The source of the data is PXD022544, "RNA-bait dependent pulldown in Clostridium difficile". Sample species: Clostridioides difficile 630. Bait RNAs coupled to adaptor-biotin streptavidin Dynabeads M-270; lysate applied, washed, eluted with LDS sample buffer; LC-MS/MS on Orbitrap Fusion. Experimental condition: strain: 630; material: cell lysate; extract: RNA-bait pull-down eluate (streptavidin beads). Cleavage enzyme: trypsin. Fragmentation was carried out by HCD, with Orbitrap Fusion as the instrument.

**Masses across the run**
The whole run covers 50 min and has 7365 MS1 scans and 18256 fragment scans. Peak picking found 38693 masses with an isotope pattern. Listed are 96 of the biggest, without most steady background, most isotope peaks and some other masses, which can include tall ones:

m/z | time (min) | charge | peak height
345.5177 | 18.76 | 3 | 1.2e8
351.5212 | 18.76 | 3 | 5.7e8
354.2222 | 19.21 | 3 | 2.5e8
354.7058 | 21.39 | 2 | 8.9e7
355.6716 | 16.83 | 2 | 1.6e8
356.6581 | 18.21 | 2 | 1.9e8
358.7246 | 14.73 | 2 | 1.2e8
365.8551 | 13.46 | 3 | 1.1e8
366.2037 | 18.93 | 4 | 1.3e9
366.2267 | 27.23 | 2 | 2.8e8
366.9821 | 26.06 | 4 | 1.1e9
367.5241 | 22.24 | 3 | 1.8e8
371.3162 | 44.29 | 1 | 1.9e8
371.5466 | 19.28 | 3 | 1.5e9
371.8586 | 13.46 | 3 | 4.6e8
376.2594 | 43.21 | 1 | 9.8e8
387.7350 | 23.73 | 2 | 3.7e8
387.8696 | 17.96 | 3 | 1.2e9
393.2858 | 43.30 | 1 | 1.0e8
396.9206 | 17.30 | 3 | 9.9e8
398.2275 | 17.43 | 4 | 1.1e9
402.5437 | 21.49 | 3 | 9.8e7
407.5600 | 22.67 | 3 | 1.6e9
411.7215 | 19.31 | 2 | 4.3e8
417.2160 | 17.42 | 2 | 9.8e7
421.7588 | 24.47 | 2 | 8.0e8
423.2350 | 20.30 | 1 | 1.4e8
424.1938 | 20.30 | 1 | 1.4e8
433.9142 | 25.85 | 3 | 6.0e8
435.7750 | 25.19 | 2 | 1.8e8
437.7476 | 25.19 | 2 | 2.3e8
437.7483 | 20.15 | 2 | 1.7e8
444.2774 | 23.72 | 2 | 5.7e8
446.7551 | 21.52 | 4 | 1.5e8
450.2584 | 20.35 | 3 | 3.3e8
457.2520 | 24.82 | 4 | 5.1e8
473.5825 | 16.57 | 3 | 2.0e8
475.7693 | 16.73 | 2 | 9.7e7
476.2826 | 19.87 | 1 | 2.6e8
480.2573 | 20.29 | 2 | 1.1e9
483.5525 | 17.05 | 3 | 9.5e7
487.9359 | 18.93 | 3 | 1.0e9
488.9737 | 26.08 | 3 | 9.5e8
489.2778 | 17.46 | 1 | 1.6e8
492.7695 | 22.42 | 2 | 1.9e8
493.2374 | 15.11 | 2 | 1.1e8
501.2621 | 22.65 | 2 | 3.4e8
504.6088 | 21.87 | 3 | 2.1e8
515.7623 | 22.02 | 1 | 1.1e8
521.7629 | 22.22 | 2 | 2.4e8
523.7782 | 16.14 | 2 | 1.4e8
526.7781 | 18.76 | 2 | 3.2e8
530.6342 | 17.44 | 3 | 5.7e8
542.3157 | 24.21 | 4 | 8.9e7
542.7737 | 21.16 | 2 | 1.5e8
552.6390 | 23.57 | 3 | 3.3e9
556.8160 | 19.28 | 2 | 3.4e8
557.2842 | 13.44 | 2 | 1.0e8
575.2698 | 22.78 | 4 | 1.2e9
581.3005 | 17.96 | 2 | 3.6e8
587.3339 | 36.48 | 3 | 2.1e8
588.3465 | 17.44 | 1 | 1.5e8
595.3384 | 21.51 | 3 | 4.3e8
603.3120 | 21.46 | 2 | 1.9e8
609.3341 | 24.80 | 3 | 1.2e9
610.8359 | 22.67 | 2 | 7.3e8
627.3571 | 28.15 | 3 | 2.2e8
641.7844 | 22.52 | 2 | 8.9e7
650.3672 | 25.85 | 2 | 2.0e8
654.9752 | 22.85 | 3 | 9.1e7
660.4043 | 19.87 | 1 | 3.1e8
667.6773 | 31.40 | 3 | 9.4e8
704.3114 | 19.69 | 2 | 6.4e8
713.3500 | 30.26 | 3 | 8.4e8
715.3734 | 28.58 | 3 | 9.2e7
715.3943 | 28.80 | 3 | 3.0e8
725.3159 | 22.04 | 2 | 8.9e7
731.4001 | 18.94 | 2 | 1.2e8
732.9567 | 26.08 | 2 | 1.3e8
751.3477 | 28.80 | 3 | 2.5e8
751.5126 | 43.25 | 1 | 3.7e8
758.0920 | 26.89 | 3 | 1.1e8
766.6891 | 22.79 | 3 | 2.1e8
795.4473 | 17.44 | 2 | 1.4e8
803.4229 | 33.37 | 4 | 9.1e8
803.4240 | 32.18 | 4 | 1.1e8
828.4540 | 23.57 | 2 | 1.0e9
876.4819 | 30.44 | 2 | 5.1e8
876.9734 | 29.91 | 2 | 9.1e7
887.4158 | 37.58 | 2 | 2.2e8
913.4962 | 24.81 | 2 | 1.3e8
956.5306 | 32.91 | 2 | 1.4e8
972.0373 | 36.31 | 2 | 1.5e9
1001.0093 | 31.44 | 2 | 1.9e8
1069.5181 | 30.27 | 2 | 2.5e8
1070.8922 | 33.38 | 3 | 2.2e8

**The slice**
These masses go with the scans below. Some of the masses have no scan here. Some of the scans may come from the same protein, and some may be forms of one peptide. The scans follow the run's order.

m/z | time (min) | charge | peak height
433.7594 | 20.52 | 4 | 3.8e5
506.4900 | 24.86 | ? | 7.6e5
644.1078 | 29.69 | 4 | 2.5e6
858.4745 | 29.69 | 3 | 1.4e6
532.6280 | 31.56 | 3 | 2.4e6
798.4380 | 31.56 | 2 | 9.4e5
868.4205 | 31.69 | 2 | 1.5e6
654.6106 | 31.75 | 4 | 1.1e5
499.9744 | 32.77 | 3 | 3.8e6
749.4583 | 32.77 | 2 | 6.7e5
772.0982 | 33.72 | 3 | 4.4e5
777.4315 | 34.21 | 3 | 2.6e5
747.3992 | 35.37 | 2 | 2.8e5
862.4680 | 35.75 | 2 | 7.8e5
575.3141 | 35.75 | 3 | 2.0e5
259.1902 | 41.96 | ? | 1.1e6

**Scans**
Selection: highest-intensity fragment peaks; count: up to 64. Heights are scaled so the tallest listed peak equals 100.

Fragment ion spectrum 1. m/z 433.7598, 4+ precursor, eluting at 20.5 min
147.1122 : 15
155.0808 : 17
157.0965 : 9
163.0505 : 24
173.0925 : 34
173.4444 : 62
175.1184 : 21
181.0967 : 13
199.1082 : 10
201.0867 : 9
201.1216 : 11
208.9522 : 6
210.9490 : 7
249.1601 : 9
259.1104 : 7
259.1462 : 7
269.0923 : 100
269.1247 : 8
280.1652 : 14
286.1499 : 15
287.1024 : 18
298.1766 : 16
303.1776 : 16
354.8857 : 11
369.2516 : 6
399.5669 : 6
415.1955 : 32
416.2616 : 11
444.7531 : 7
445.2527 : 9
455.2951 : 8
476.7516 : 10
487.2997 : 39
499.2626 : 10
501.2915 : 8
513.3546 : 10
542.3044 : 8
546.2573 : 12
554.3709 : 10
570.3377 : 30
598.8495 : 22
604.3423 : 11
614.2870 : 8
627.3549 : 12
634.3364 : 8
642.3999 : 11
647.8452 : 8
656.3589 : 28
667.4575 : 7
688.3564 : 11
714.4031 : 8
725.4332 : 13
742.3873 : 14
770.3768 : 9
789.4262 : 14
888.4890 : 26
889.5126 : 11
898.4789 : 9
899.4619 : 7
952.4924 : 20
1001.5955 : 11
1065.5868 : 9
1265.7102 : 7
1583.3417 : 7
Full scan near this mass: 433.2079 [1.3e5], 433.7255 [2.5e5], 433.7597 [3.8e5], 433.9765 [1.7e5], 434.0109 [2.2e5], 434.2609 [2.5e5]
Peak labels: 147.1122: y1 +K, 513.3546: y4 +RPL, 642.3999: y5 +E, 789.4262: y6 +M[Oxidation], 952.4924: y7 +Y, 476.7516: y7²⁺, 1065.5868: y8 +I, 1265.7102: y10 +TV, 667.4575: b6, 725.4332: y6-CH4SO, 444.7531: y7-CH4SO²⁺
Peptide matches: {"IKKPTVIYM[Oxidation]ERPLK": "90%"}
Protein: Tetracycline resistance protein Tn5397 (tetM, Q188V1)

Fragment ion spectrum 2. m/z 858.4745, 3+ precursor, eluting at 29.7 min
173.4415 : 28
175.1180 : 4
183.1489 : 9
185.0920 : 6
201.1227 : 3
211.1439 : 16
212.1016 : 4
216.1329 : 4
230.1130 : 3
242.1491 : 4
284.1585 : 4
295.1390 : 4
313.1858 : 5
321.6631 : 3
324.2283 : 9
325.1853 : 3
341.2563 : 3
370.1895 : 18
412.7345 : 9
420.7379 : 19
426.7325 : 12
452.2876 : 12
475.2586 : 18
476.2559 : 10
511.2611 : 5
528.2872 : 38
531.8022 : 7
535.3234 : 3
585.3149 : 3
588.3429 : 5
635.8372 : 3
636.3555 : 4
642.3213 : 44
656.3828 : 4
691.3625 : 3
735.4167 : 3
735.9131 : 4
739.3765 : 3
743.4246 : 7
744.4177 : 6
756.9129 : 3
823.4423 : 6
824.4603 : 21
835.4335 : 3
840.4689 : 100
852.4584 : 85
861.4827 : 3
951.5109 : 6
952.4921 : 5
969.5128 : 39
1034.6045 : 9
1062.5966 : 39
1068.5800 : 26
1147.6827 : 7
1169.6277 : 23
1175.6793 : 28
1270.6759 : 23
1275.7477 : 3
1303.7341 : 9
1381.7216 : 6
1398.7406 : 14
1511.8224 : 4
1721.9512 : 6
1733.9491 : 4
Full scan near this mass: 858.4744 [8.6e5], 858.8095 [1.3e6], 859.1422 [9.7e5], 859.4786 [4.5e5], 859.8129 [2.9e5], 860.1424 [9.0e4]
Peak labels: 175.1180: y1 +R, 656.3828: y5, 743.4246: y6 +S, 840.4689: y7 +P, 420.7379: y7²⁺, 969.5128: y8 +E, 1068.5800: y9 +V, 1169.6277: y10 +T, 585.3149: y10²⁺, 1270.6759: y11 +T, 635.8372: y11²⁺, 1398.7406: y12 +Q, 1511.8224: y13 +L, 1721.9512: y15 +PL, 861.4827: y15²⁺, 642.3213: b5, 321.6631: b5²⁺, 739.3765: b6 +P, 370.1895: b6²⁺, 852.4584: b7 +L, 426.7325: b7²⁺, 475.2586: b8²⁺ +P, 1062.5966: b9 +L, 531.8022: b9²⁺, 1175.6793: b10 +L, 588.3429: b10²⁺, 1303.7341: b11 +Q, 1733.9491: b15, 823.4423: y7-NH3, 951.5109: y8-H2O, 952.4921: y8-NH3, 476.2559: y8-H2O²⁺, 1381.7216: y12-NH3, 691.3625: y12-NH3²⁺, 835.4335: b7-NH3, 744.4177: b13-H2O²⁺, 824.4603: a7, 1034.6045: a9, 1147.6827: a10, 1275.7477: a11, 183.1489: int(PL-CO), 185.0920: int(PS), 201.1227: int(TV), 211.1439: int(PL), 212.1016: int(NP), 216.1329: int(SK), 230.1130: int(QT), 242.1491: int(LQ), 313.1858: int(PSK), 324.2283: int(LPL), 325.1853: int(NPL), 452.2876: int(PLLQ)
Peptide matches: {"ERIENPLPLLQTTVEPSKPQQR": "95%"}
Protein: Tetracycline resistance protein Tn5397 (tetM, Q188V1)

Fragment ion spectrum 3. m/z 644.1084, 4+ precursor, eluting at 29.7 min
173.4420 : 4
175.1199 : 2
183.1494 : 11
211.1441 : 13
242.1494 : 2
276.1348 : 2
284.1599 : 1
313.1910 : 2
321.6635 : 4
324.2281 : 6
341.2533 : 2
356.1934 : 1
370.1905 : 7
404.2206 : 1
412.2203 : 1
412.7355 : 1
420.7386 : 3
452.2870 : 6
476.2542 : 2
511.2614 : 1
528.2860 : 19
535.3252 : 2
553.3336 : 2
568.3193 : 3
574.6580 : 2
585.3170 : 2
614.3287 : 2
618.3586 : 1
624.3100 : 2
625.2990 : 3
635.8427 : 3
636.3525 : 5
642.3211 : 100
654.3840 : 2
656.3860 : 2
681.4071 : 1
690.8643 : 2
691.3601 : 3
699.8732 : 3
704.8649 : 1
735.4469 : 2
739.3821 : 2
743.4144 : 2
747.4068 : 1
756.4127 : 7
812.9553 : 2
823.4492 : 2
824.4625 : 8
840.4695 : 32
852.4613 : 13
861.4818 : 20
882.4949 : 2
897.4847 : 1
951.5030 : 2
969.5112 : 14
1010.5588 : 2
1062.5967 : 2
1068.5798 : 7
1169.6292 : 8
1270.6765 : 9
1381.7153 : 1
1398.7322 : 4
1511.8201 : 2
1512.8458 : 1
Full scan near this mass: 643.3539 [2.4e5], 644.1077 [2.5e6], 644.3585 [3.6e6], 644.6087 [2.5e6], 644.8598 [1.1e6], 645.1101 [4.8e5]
Same neutral mass as scan 2, in a different charge state and at about the same time. Shared peaks include that scan's y9, y10, y10²⁺, y11, y11²⁺, y12, y13 and y15²⁺.
Peak labels: 175.1199: y1 +R, 656.3860: y5, 743.4144: y6 +S, 840.4695: y7 +P, 420.7386: y7²⁺, 969.5112: y8 +E, 1068.5798: y9 +V, 1169.6292: y10 +T, 585.3170: y10²⁺, 1270.6765: y11 +T, 635.8427: y11²⁺, 1398.7322: y12 +Q, 699.8732: y12²⁺, 1511.8201: y13 +L, 756.4127: y13²⁺, 812.9553: y14²⁺ +L, 861.4818: y15²⁺ +P, 574.6580: y15³⁺, 642.3211: b5, 321.6635: b5²⁺, 370.1905: b6²⁺ +P, 852.4613: b7 +L, 1062.5967: b9 +PL, 511.2614: y4-NH3, 823.4492: y7-NH3, 951.5030: y8-H2O, 476.2542: y8-H2O²⁺, 1381.7153: y12-NH3, 690.8643: y12-H2O²⁺, 691.3601: y12-NH3²⁺, 747.4068: y13-H2O²⁺, 624.3100: b5-H2O, 625.2990: b5-NH3, 614.3287: a5, 824.4625: a7, 183.1494: int(PL-CO), 211.1441: int(PL), 242.1494: int(LQ), 324.2281: int(LPL), 452.2870: int(PLLQ), 553.3336: int(PLLQT), 654.3840: int(PLLQTT)
Peptide matches: {"ERIENPLPLLQTTVEPSKPQQR": "99%"}
Protein: Tetracycline resistance protein Tn5397 (tetM, Q188V1)
Likely co-fragmented peptide: FQLTDIPPAQR, charge 2, m/z 643.35; its peaks: 276.1348: b2, 568.3193: y5, 681.4071: y6, 897.4847: y8, 1010.5588: y9

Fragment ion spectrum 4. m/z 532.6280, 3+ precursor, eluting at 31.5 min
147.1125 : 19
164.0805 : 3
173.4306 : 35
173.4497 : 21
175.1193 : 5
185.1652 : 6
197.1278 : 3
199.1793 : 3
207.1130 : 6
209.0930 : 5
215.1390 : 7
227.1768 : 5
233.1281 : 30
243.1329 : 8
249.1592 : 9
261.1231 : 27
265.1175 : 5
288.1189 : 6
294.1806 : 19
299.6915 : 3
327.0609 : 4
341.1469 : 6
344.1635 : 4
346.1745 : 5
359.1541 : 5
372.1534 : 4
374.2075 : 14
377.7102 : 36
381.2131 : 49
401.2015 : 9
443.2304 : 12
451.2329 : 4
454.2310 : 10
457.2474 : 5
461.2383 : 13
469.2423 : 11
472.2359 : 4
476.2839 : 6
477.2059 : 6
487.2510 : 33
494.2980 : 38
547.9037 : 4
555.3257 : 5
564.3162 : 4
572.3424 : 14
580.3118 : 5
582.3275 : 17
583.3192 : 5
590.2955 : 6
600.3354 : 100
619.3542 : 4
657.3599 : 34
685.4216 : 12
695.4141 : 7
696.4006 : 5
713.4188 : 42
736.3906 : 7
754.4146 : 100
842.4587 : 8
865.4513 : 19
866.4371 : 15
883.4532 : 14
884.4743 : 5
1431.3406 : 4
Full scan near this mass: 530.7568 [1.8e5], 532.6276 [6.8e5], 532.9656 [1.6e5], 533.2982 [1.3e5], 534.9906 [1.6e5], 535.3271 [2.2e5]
Peak labels: 147.1125: y1 +K, 294.1806: y2 +F, 381.2131: y3 +S, 494.2980: y4 +L, 657.3599: y5 +Y, 754.4146: y6 +P, 377.7102: y6²⁺, 883.4532: y7 +E, 487.2510: b5, 600.3354: b6 +L, 713.4188: b7 +L, 842.4587: b8 +E, 476.2839: y4-H2O, 865.4513: y7-H2O, 866.4371: y7-NH3, 469.2423: b5-H2O, 582.3275: b6-H2O, 695.4141: b7-H2O, 696.4006: b7-NH3, 572.3424: a6, 685.4216: a7, 199.1793: int(LL-CO), 215.1390: int(EL-CO), 227.1768: int(LL), 233.1281: int(PY-CO), 243.1329: int(EL), 261.1231: int(PY), 288.1189: int(GTE), 359.1541: int(AGTE), 374.2075: int(PYL), 401.2015: int(GTEL), 461.2383: int(PYLS)
Peptide matches: {"KAGTELLEPYLSFK": "99%"}
Protein: Tetracycline resistance protein Tn5397 (tetM, Q188V1)

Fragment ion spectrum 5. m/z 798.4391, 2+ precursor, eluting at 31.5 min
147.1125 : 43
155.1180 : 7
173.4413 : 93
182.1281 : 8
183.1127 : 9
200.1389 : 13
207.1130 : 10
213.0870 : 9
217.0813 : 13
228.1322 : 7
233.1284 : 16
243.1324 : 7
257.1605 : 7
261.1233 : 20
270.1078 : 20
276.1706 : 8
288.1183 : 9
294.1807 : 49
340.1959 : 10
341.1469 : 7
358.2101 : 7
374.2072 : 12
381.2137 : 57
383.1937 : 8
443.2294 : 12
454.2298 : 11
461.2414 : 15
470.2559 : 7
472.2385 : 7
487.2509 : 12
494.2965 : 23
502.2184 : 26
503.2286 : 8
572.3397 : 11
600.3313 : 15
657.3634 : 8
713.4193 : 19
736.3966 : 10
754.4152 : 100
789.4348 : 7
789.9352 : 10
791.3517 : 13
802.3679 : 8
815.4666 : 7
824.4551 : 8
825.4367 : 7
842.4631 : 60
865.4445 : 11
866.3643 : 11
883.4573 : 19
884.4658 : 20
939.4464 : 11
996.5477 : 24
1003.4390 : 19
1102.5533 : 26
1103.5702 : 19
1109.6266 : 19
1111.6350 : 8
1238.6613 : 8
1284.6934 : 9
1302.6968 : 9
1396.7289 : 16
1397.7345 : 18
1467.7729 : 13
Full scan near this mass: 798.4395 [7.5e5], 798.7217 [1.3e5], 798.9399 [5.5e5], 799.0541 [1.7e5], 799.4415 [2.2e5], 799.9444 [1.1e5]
The same neutral mass as scan 4, at another charge and at about the same time. Shared peaks include scan 4's b8, y1, y2, y3, y4, y5, y6 and y7.
Peak labels: 147.1125: y1 +K, 294.1807: y2 +F, 381.2137: y3 +S, 494.2965: y4 +L, 657.3634: y5 +Y, 754.4152: y6 +P, 883.4573: y7 +E, 996.5477: y8 +L, 1109.6266: y9 +L, 1238.6613: y10 +E, 1396.7289: y12 +GT, 1467.7729: y13 +A, 200.1389: b2 +KA, 257.1605: b3 +G, 358.2101: b4 +T, 487.2509: b5 +E, 600.3313: b6 +L, 713.4193: b7 +L, 842.4631: b8 +E, 470.2559: b9²⁺ +P, 1302.6968: b12 +YLS, 276.1706: y2-H2O, 736.3966: y6-H2O, 865.4445: y7-H2O, 182.1281: b2-H2O, 183.1127: b2-NH3, 340.1959: b4-H2O, 824.4551: b8-H2O, 825.4367: b8-NH3, 1284.6934: b12-H2O, 572.3397: a6, 789.4348: p-H2O²⁺, 789.9352: p-NH3²⁺, 233.1284: int(PY-CO), 243.1324: int(EL), 261.1233: int(PY), 270.1078: int(GTE-H2O), 288.1183: int(GTE), 374.2072: int(PYL), 461.2414: int(PYLS), 884.4658: y7+i, 1397.7345: y12+i
Peptide matches: {"KAGTELLEPYLSFK": "99%"}
Protein: Tetracycline resistance protein Tn5397 (tetM, Q188V1)

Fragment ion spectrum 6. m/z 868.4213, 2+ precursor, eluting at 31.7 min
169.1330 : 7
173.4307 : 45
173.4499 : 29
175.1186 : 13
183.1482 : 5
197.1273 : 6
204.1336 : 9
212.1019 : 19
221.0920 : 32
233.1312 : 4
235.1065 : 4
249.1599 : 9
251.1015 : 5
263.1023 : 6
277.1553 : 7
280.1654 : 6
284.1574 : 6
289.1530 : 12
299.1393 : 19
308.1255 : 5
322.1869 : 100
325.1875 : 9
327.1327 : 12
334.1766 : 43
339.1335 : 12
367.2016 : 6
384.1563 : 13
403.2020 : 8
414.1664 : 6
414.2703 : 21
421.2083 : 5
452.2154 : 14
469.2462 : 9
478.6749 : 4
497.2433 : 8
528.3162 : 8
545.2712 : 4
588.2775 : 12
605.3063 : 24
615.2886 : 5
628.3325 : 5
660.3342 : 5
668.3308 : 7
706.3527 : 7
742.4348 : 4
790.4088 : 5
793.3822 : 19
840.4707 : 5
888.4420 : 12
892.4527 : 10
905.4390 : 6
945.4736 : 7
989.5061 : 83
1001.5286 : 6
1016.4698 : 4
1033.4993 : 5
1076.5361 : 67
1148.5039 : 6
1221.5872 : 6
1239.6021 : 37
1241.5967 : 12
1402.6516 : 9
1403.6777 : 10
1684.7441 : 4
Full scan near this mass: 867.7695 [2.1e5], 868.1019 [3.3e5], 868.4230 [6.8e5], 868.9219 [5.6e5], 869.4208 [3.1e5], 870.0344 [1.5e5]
Peak labels: 175.1186: y1 +R, 322.1869: y2 +F, 605.3063: y5 +PAD, 706.3527: y6 +T, 793.3822: y7 +S, 892.4527: y8 +V, 989.5061: y9 +P, 1076.5361: y10 +S, 1239.6021: y11 +Y, 221.0920: b2 +YG, 334.1766: b3 +L, 497.2433: b4 +Y, 588.2775: y5-NH3, 1221.5872: y11-H2O, 469.2462: a4, 169.1330: int(PV-CO), 197.1273: int(PV), 235.1065: int(DF-CO), 249.1599: int(LY-CO), 251.1015: int(YS), 263.1023: int(DF), 277.1553: int(LY), 299.1393: int(YY-CO), 327.1327: int(YY), 414.1664: int(YYS)
Peptide matches: {"YGLYYSPVSTPADFR": "99%"}
Protein: Tetracycline resistance protein Tn5397 (tetM, Q188V1)

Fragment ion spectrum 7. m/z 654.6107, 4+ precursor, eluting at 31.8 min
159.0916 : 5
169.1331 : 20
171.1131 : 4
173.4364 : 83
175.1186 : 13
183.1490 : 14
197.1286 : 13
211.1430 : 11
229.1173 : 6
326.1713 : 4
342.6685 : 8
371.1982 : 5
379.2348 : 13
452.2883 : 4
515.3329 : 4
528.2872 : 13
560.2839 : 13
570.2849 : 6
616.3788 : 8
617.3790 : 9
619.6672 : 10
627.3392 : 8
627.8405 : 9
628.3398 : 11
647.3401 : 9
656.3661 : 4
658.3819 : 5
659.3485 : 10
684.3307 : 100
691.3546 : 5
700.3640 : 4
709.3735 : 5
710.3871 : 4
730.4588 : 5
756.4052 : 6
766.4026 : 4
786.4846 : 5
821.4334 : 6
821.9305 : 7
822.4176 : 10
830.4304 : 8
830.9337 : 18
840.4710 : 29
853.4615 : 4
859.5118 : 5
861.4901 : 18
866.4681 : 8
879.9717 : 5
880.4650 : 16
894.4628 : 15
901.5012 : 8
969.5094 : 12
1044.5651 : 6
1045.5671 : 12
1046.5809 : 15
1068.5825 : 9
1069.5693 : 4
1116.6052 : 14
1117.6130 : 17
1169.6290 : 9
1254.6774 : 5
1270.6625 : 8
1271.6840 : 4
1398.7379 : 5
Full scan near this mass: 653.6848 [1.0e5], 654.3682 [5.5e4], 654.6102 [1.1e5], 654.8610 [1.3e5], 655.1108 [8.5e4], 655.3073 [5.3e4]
Relative to scan 3, this peptide measures about 42.01 Da heavier. Recurring here: scan 3's y7, y8, y9, y10, y11, y12, y13²⁺ and y15²⁺. Moved by the same mass, divided by the ion's charge: scan 3's b5 to 684.3307, b5²⁺ to 342.6685, b7 to 894.4628.
Peak labels: 175.1186: y1 +R, 528.2872: y4 +PQQ, 840.4710: y7 +PSK, 969.5094: y8 +E, 1068.5825: y9 +V, 1169.6290: y10 +T, 1270.6625: y11 +T, 1398.7379: y12 +Q, 756.4052: y13²⁺ +L, 861.4901: y15²⁺ +PL, 570.2849: b4, 684.3307: b5 +N, 342.6685: b5²⁺, 894.4628: b7 +PL, 1044.5651: b18²⁺, 627.3392: y11-NH3²⁺, 691.3546: y12-NH3²⁺, 879.9717: b15-NH3²⁺, 866.4681: a7, 326.1713: int(VEP), 452.2883: int(PLLQ), 627.8405: y11-NH3²⁺+i, 628.3398: y11-NH3²⁺+2i
Peptide matches: {"[Acetyl]-ERIENPLPLLQTTVEPSKPQQR": "70%"}
Protein: Tetracycline resistance protein Tn5397 (tetM, Q188V1), if the peptide is right

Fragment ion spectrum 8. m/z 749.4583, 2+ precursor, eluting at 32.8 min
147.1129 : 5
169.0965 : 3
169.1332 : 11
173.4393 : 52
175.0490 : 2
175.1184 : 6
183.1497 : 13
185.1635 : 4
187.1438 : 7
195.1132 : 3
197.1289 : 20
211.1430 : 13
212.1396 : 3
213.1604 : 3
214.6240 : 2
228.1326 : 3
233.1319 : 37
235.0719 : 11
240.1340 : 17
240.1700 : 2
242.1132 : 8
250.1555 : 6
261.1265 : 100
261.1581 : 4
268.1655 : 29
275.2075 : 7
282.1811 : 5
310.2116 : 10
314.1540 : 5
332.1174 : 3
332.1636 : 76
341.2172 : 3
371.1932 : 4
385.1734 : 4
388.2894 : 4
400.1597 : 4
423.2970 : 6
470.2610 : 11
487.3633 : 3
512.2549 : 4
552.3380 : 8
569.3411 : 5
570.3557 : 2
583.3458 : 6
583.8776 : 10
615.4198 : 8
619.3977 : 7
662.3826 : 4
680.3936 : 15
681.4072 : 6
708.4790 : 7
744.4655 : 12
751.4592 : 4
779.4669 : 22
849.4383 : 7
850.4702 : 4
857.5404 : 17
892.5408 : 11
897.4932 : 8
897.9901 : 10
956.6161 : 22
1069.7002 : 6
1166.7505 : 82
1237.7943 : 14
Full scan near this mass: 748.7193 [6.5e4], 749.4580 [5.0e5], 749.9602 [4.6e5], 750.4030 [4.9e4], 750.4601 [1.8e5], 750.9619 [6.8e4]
Peak labels: 147.1129: y1 +K, 275.2075: y2 +K, 388.2894: y3 +L, 487.3633: y4 +V, 615.4198: y5 +Q, 744.4655: y6 +E, 857.5404: y7 +L, 956.6161: y8 +V, 1069.7002: y9 +I, 1166.7505: y10 +P, 583.8776: y10²⁺, 1237.7943: y11 +A, 619.3977: y11²⁺, 261.1265: b2 +M[Oxidation]L, 332.1636: b3 +A, 197.1289: b2-CH4SO, 268.1655: b3-CH4SO, 314.1540: b3-H2O, 233.1319: a2, 169.0965: int(AP), 183.1497: int(PI-CO), 185.1635: int(IV-CO), 211.1430: int(PI), 213.1604: int(IV), 228.1326: int(QV), 282.1811: int(LAP), 310.2116: int(PIV), 341.2172: int(QVL), 371.1932: int(LEQ), 423.2970: int(PIVL), 470.2610: int(VLEQ), 552.3380: int(PIVLE), 680.3936: int(PIVLEQ)
Peptide matches: {"M[Oxidation]LAPIVLEQVLKK": "99%"}
Protein: Tetracycline resistance protein Tn5397 (tetM, Q188V1)

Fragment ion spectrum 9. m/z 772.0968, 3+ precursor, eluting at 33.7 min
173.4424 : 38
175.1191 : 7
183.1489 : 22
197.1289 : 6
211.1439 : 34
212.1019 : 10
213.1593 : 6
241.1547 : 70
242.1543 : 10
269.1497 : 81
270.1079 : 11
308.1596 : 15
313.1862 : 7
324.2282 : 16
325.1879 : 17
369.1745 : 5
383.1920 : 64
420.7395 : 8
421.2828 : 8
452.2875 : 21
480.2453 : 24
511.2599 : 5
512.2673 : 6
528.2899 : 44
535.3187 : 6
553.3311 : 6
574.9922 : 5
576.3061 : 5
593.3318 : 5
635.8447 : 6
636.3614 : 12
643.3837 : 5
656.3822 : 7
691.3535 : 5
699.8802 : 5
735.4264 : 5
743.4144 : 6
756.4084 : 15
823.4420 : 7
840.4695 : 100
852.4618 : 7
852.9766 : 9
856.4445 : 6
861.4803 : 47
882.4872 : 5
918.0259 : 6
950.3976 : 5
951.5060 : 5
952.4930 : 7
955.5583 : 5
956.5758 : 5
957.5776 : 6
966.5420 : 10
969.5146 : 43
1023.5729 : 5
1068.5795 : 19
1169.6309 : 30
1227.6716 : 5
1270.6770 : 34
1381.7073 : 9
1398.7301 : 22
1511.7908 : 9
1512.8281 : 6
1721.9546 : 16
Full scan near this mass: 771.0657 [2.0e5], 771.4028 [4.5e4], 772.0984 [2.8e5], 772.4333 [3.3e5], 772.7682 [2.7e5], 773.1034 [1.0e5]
Against scan 2, the neutral mass is about 259.13 Da lighter. The peaks in common include that scan's y8, y9, y10, y11, y11²⁺, y12, y15 and y15²⁺. Shifted by that mass: that scan's b5 to 383.1920 (b3 here), b6 to 480.2453 (b4 here), b7 to 593.3318 (b5 here).
Peak labels: 175.1191: y1 +R, 528.2899: y4 +PQQ, 656.3822: y5 +K, 743.4144: y6 +S, 840.4695: y7 +P, 420.7395: y7²⁺, 969.5146: y8 +E, 1068.5795: y9 +V, 1169.6309: y10 +T, 1270.6770: y11 +T, 635.8447: y11²⁺, 1398.7301: y12 +Q, 699.8802: y12²⁺, 756.4084: y13²⁺ +L, 1721.9546: y15 +PL, 861.4803: y15²⁺, 918.0259: y16²⁺ +L, 966.5420: y17²⁺ +P, 1023.5729: y18²⁺ +N, 269.1497: b2 +[Delta:H(2)C(2)]-IE, 383.1920: b3 +N, 480.2453: b4 +P, 593.3318: b5 +L, 511.2599: y4-NH3, 823.4420: y7-NH3, 951.5060: y8-H2O, 952.4930: y8-NH3, 1381.7073: y12-NH3, 691.3535: y12-NH3²⁺, 852.9766: y15-NH3²⁺, 576.3061: b5-NH3, 241.1547: a2, 183.1489: int(PL-CO), 211.1439: int(PL), 212.1019: int(NP), 313.1862: int(PSK), 324.2282: int(LPL), 325.1879: int(NPL), 421.2828: int(PLPL), 452.2875: int(PLLQ), 553.3311: int(PLLQT)
Peptide matches: {"[Delta:H(2)C(2)]-IENPLPLLQTTVEPSKPQQR": "85%"}
Protein: Tetracycline resistance protein Tn5397 (tetM, Q188V1)

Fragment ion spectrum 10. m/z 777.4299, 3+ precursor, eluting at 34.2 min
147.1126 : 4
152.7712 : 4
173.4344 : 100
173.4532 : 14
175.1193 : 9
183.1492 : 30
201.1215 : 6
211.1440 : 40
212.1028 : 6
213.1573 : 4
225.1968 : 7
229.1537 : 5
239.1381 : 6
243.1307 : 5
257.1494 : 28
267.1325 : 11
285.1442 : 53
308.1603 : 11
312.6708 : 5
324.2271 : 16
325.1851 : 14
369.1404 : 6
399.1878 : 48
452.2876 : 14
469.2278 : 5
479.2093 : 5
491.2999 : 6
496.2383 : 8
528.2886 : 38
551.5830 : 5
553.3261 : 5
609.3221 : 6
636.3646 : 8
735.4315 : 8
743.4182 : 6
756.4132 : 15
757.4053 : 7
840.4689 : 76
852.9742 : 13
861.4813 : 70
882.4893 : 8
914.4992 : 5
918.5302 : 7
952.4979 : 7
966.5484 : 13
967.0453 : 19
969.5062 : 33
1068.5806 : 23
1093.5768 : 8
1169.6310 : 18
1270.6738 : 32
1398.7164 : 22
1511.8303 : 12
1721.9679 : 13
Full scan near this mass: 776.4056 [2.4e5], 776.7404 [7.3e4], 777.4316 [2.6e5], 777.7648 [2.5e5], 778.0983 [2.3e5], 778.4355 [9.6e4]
Compared with scan 9, the neutral mass is about 16.00 Da heavier. Recurring here: that scan's y8, y9, y10, y11, y13²⁺, y15, y15²⁺ and y17²⁺. Moved by the same mass: scan 9's b2 to 285.1442, b3 to 399.1878, b4 to 496.2383, b5 to 609.3221.
Peak labels: 175.1193: y1 +R, 528.2886: y4 +PQQ, 743.4182: y6 +SK, 840.4689: y7 +P, 969.5062: y8 +E, 1068.5806: y9 +V, 1169.6310: y10 +T, 1270.6738: y11 +T, 1511.8303: y13 +LQ, 756.4132: y13²⁺, 1721.9679: y15 +PL, 861.4813: y15²⁺, 966.5484: y17²⁺ +PL, 285.1442: b2 +[Acetyl]-IE, 399.1878: b3 +N, 496.2383: b4 +P, 609.3221: b5 +L, 852.9742: y15-NH3²⁺, 267.1325: b2-H2O, 479.2093: b4-NH3, 257.1494: a2, 183.1492: int(PL-CO), 201.1215: int(TV), 211.1440: int(PL), 212.1028: int(NP), 324.2271: int(LPL), 325.1851: int(NPL), 452.2876: int(PLLQ), 967.0453: y17²⁺+i
Peptide matches: {"[Acetyl]-IENPLPLLQTTVEPSKPQQR": "85%"}
Protein: Tetracycline resistance protein Tn5397 (tetM, Q188V1)

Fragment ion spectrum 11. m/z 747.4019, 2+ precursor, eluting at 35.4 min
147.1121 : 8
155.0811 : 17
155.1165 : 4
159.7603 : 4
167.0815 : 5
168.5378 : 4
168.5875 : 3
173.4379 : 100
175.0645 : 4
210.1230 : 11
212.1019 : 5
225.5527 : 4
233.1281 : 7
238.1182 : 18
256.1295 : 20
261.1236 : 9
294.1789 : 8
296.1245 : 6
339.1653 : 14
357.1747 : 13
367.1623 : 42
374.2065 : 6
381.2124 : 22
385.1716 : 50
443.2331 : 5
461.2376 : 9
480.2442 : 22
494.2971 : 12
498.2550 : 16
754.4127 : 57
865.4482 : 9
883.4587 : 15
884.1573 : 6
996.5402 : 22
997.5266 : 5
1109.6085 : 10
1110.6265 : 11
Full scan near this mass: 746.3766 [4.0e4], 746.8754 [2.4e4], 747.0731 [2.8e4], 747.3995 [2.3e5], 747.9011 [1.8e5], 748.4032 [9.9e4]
Relative to scan 4, the neutral mass is about 102.07 Da lighter. Recurring here: scan 4's y1, y2, y3, y4, y6 and y7. Moved by the same mass: that scan's b5 to 385.1716 (b4 here), b6 to 498.2550 (b5 here).
Peak labels: 147.1121: y1 +K, 294.1789: y2 +F, 381.2124: y3 +S, 494.2971: y4 +L, 754.4127: y6 +PY, 883.4587: y7 +E, 996.5402: y8 +L, 155.0811: b2 +[Delta:H(2)C(2)]-AG, 256.1295: b3 +T, 385.1716: b4 +E, 498.2550: b5 +L, 865.4482: y7-H2O, 238.1182: b3-H2O, 367.1623: b4-H2O, 480.2442: b5-H2O, 357.1747: a4, 233.1281: int(PY-CO), 261.1236: int(PY), 374.2065: int(PYL), 461.2376: int(PYLS)
Peptide matches: {"[Delta:H(2)C(2)]-AGTELLEPYLSFK": "90%"}
Protein: Tetracycline resistance protein Tn5397 (tetM, Q188V1)

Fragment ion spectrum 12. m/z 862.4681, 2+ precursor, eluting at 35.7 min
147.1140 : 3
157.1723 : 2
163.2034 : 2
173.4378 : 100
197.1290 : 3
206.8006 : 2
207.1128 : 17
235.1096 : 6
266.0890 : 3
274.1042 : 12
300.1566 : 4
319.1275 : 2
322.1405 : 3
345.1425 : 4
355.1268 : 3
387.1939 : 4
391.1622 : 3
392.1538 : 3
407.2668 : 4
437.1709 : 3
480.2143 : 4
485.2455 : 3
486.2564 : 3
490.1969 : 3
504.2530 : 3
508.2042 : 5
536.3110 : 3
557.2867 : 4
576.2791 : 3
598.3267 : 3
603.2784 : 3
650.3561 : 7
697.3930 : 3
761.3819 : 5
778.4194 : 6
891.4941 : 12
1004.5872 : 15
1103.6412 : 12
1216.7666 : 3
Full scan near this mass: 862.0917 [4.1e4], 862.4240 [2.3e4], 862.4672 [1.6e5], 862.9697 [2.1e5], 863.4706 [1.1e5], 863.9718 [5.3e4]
Peak labels: 147.1140: y1 +K, 407.2668: y3 +FL, 536.3110: y4 +E, 650.3561: y5 +N, 778.4194: y6 +Q, 891.4941: y7 +L, 1004.5872: y8 +I, 1103.6412: y9 +V, 235.1096: b2 +AY, 322.1405: b3 +S, 508.2042: b5 +GE, 761.3819: y6-NH3, 490.1969: b5-H2O, 603.2784: b6-H2O, 207.1128: a2, 480.2143: a5, 274.1042: int(SGE), 300.1566: int(GEI), 391.1622: int(NEF), 437.1709: int(YSGE)
Peptide matches: {"AYSGEIVILQNEFLK": "99%"}
Protein: Tetracycline resistance protein Tn5397 (tetM, Q188V1)

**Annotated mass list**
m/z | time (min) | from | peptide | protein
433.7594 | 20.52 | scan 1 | IKKPTVIYM[Oxidation]ERPLK | tetM
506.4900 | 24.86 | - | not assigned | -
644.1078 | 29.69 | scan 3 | ERIENPLPLLQTTVEPSKPQQR | tetM
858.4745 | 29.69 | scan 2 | ERIENPLPLLQTTVEPSKPQQR | tetM
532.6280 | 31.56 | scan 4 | KAGTELLEPYLSFK | tetM
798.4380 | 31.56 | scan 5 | KAGTELLEPYLSFK | tetM
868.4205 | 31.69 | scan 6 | YGLYYSPVSTPADFR | tetM
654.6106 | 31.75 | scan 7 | [Acetyl]-ERIENPLPLLQTTVEPSKPQQR (uncertain) | tetM, if the peptide is right
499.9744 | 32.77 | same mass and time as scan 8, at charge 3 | M[Oxidation]LAPIVLEQVLKK | tetM
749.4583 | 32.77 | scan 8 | M[Oxidation]LAPIVLEQVLKK | tetM
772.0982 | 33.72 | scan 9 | [Delta:H(2)C(2)]-IENPLPLLQTTVEPSKPQQR | tetM
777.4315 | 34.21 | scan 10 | [Acetyl]-IENPLPLLQTTVEPSKPQQR | tetM
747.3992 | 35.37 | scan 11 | [Delta:H(2)C(2)]-AGTELLEPYLSFK | tetM
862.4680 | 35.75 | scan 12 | AYSGEIVILQNEFLK | tetM
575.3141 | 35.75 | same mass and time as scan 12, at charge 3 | AYSGEIVILQNEFLK | tetM
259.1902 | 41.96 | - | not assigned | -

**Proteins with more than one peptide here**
- Scans 1, 2, 3, 4, 5, 6, 8, 9, 10, 11 and 12: 8 peptides of Tetracycline resistance protein Tn5397 (tetM, Q188V1). These scans cover residues 308-322, 337-358, 413-426 and 503-543 of its 639 residues. Scan 7 may belong here too.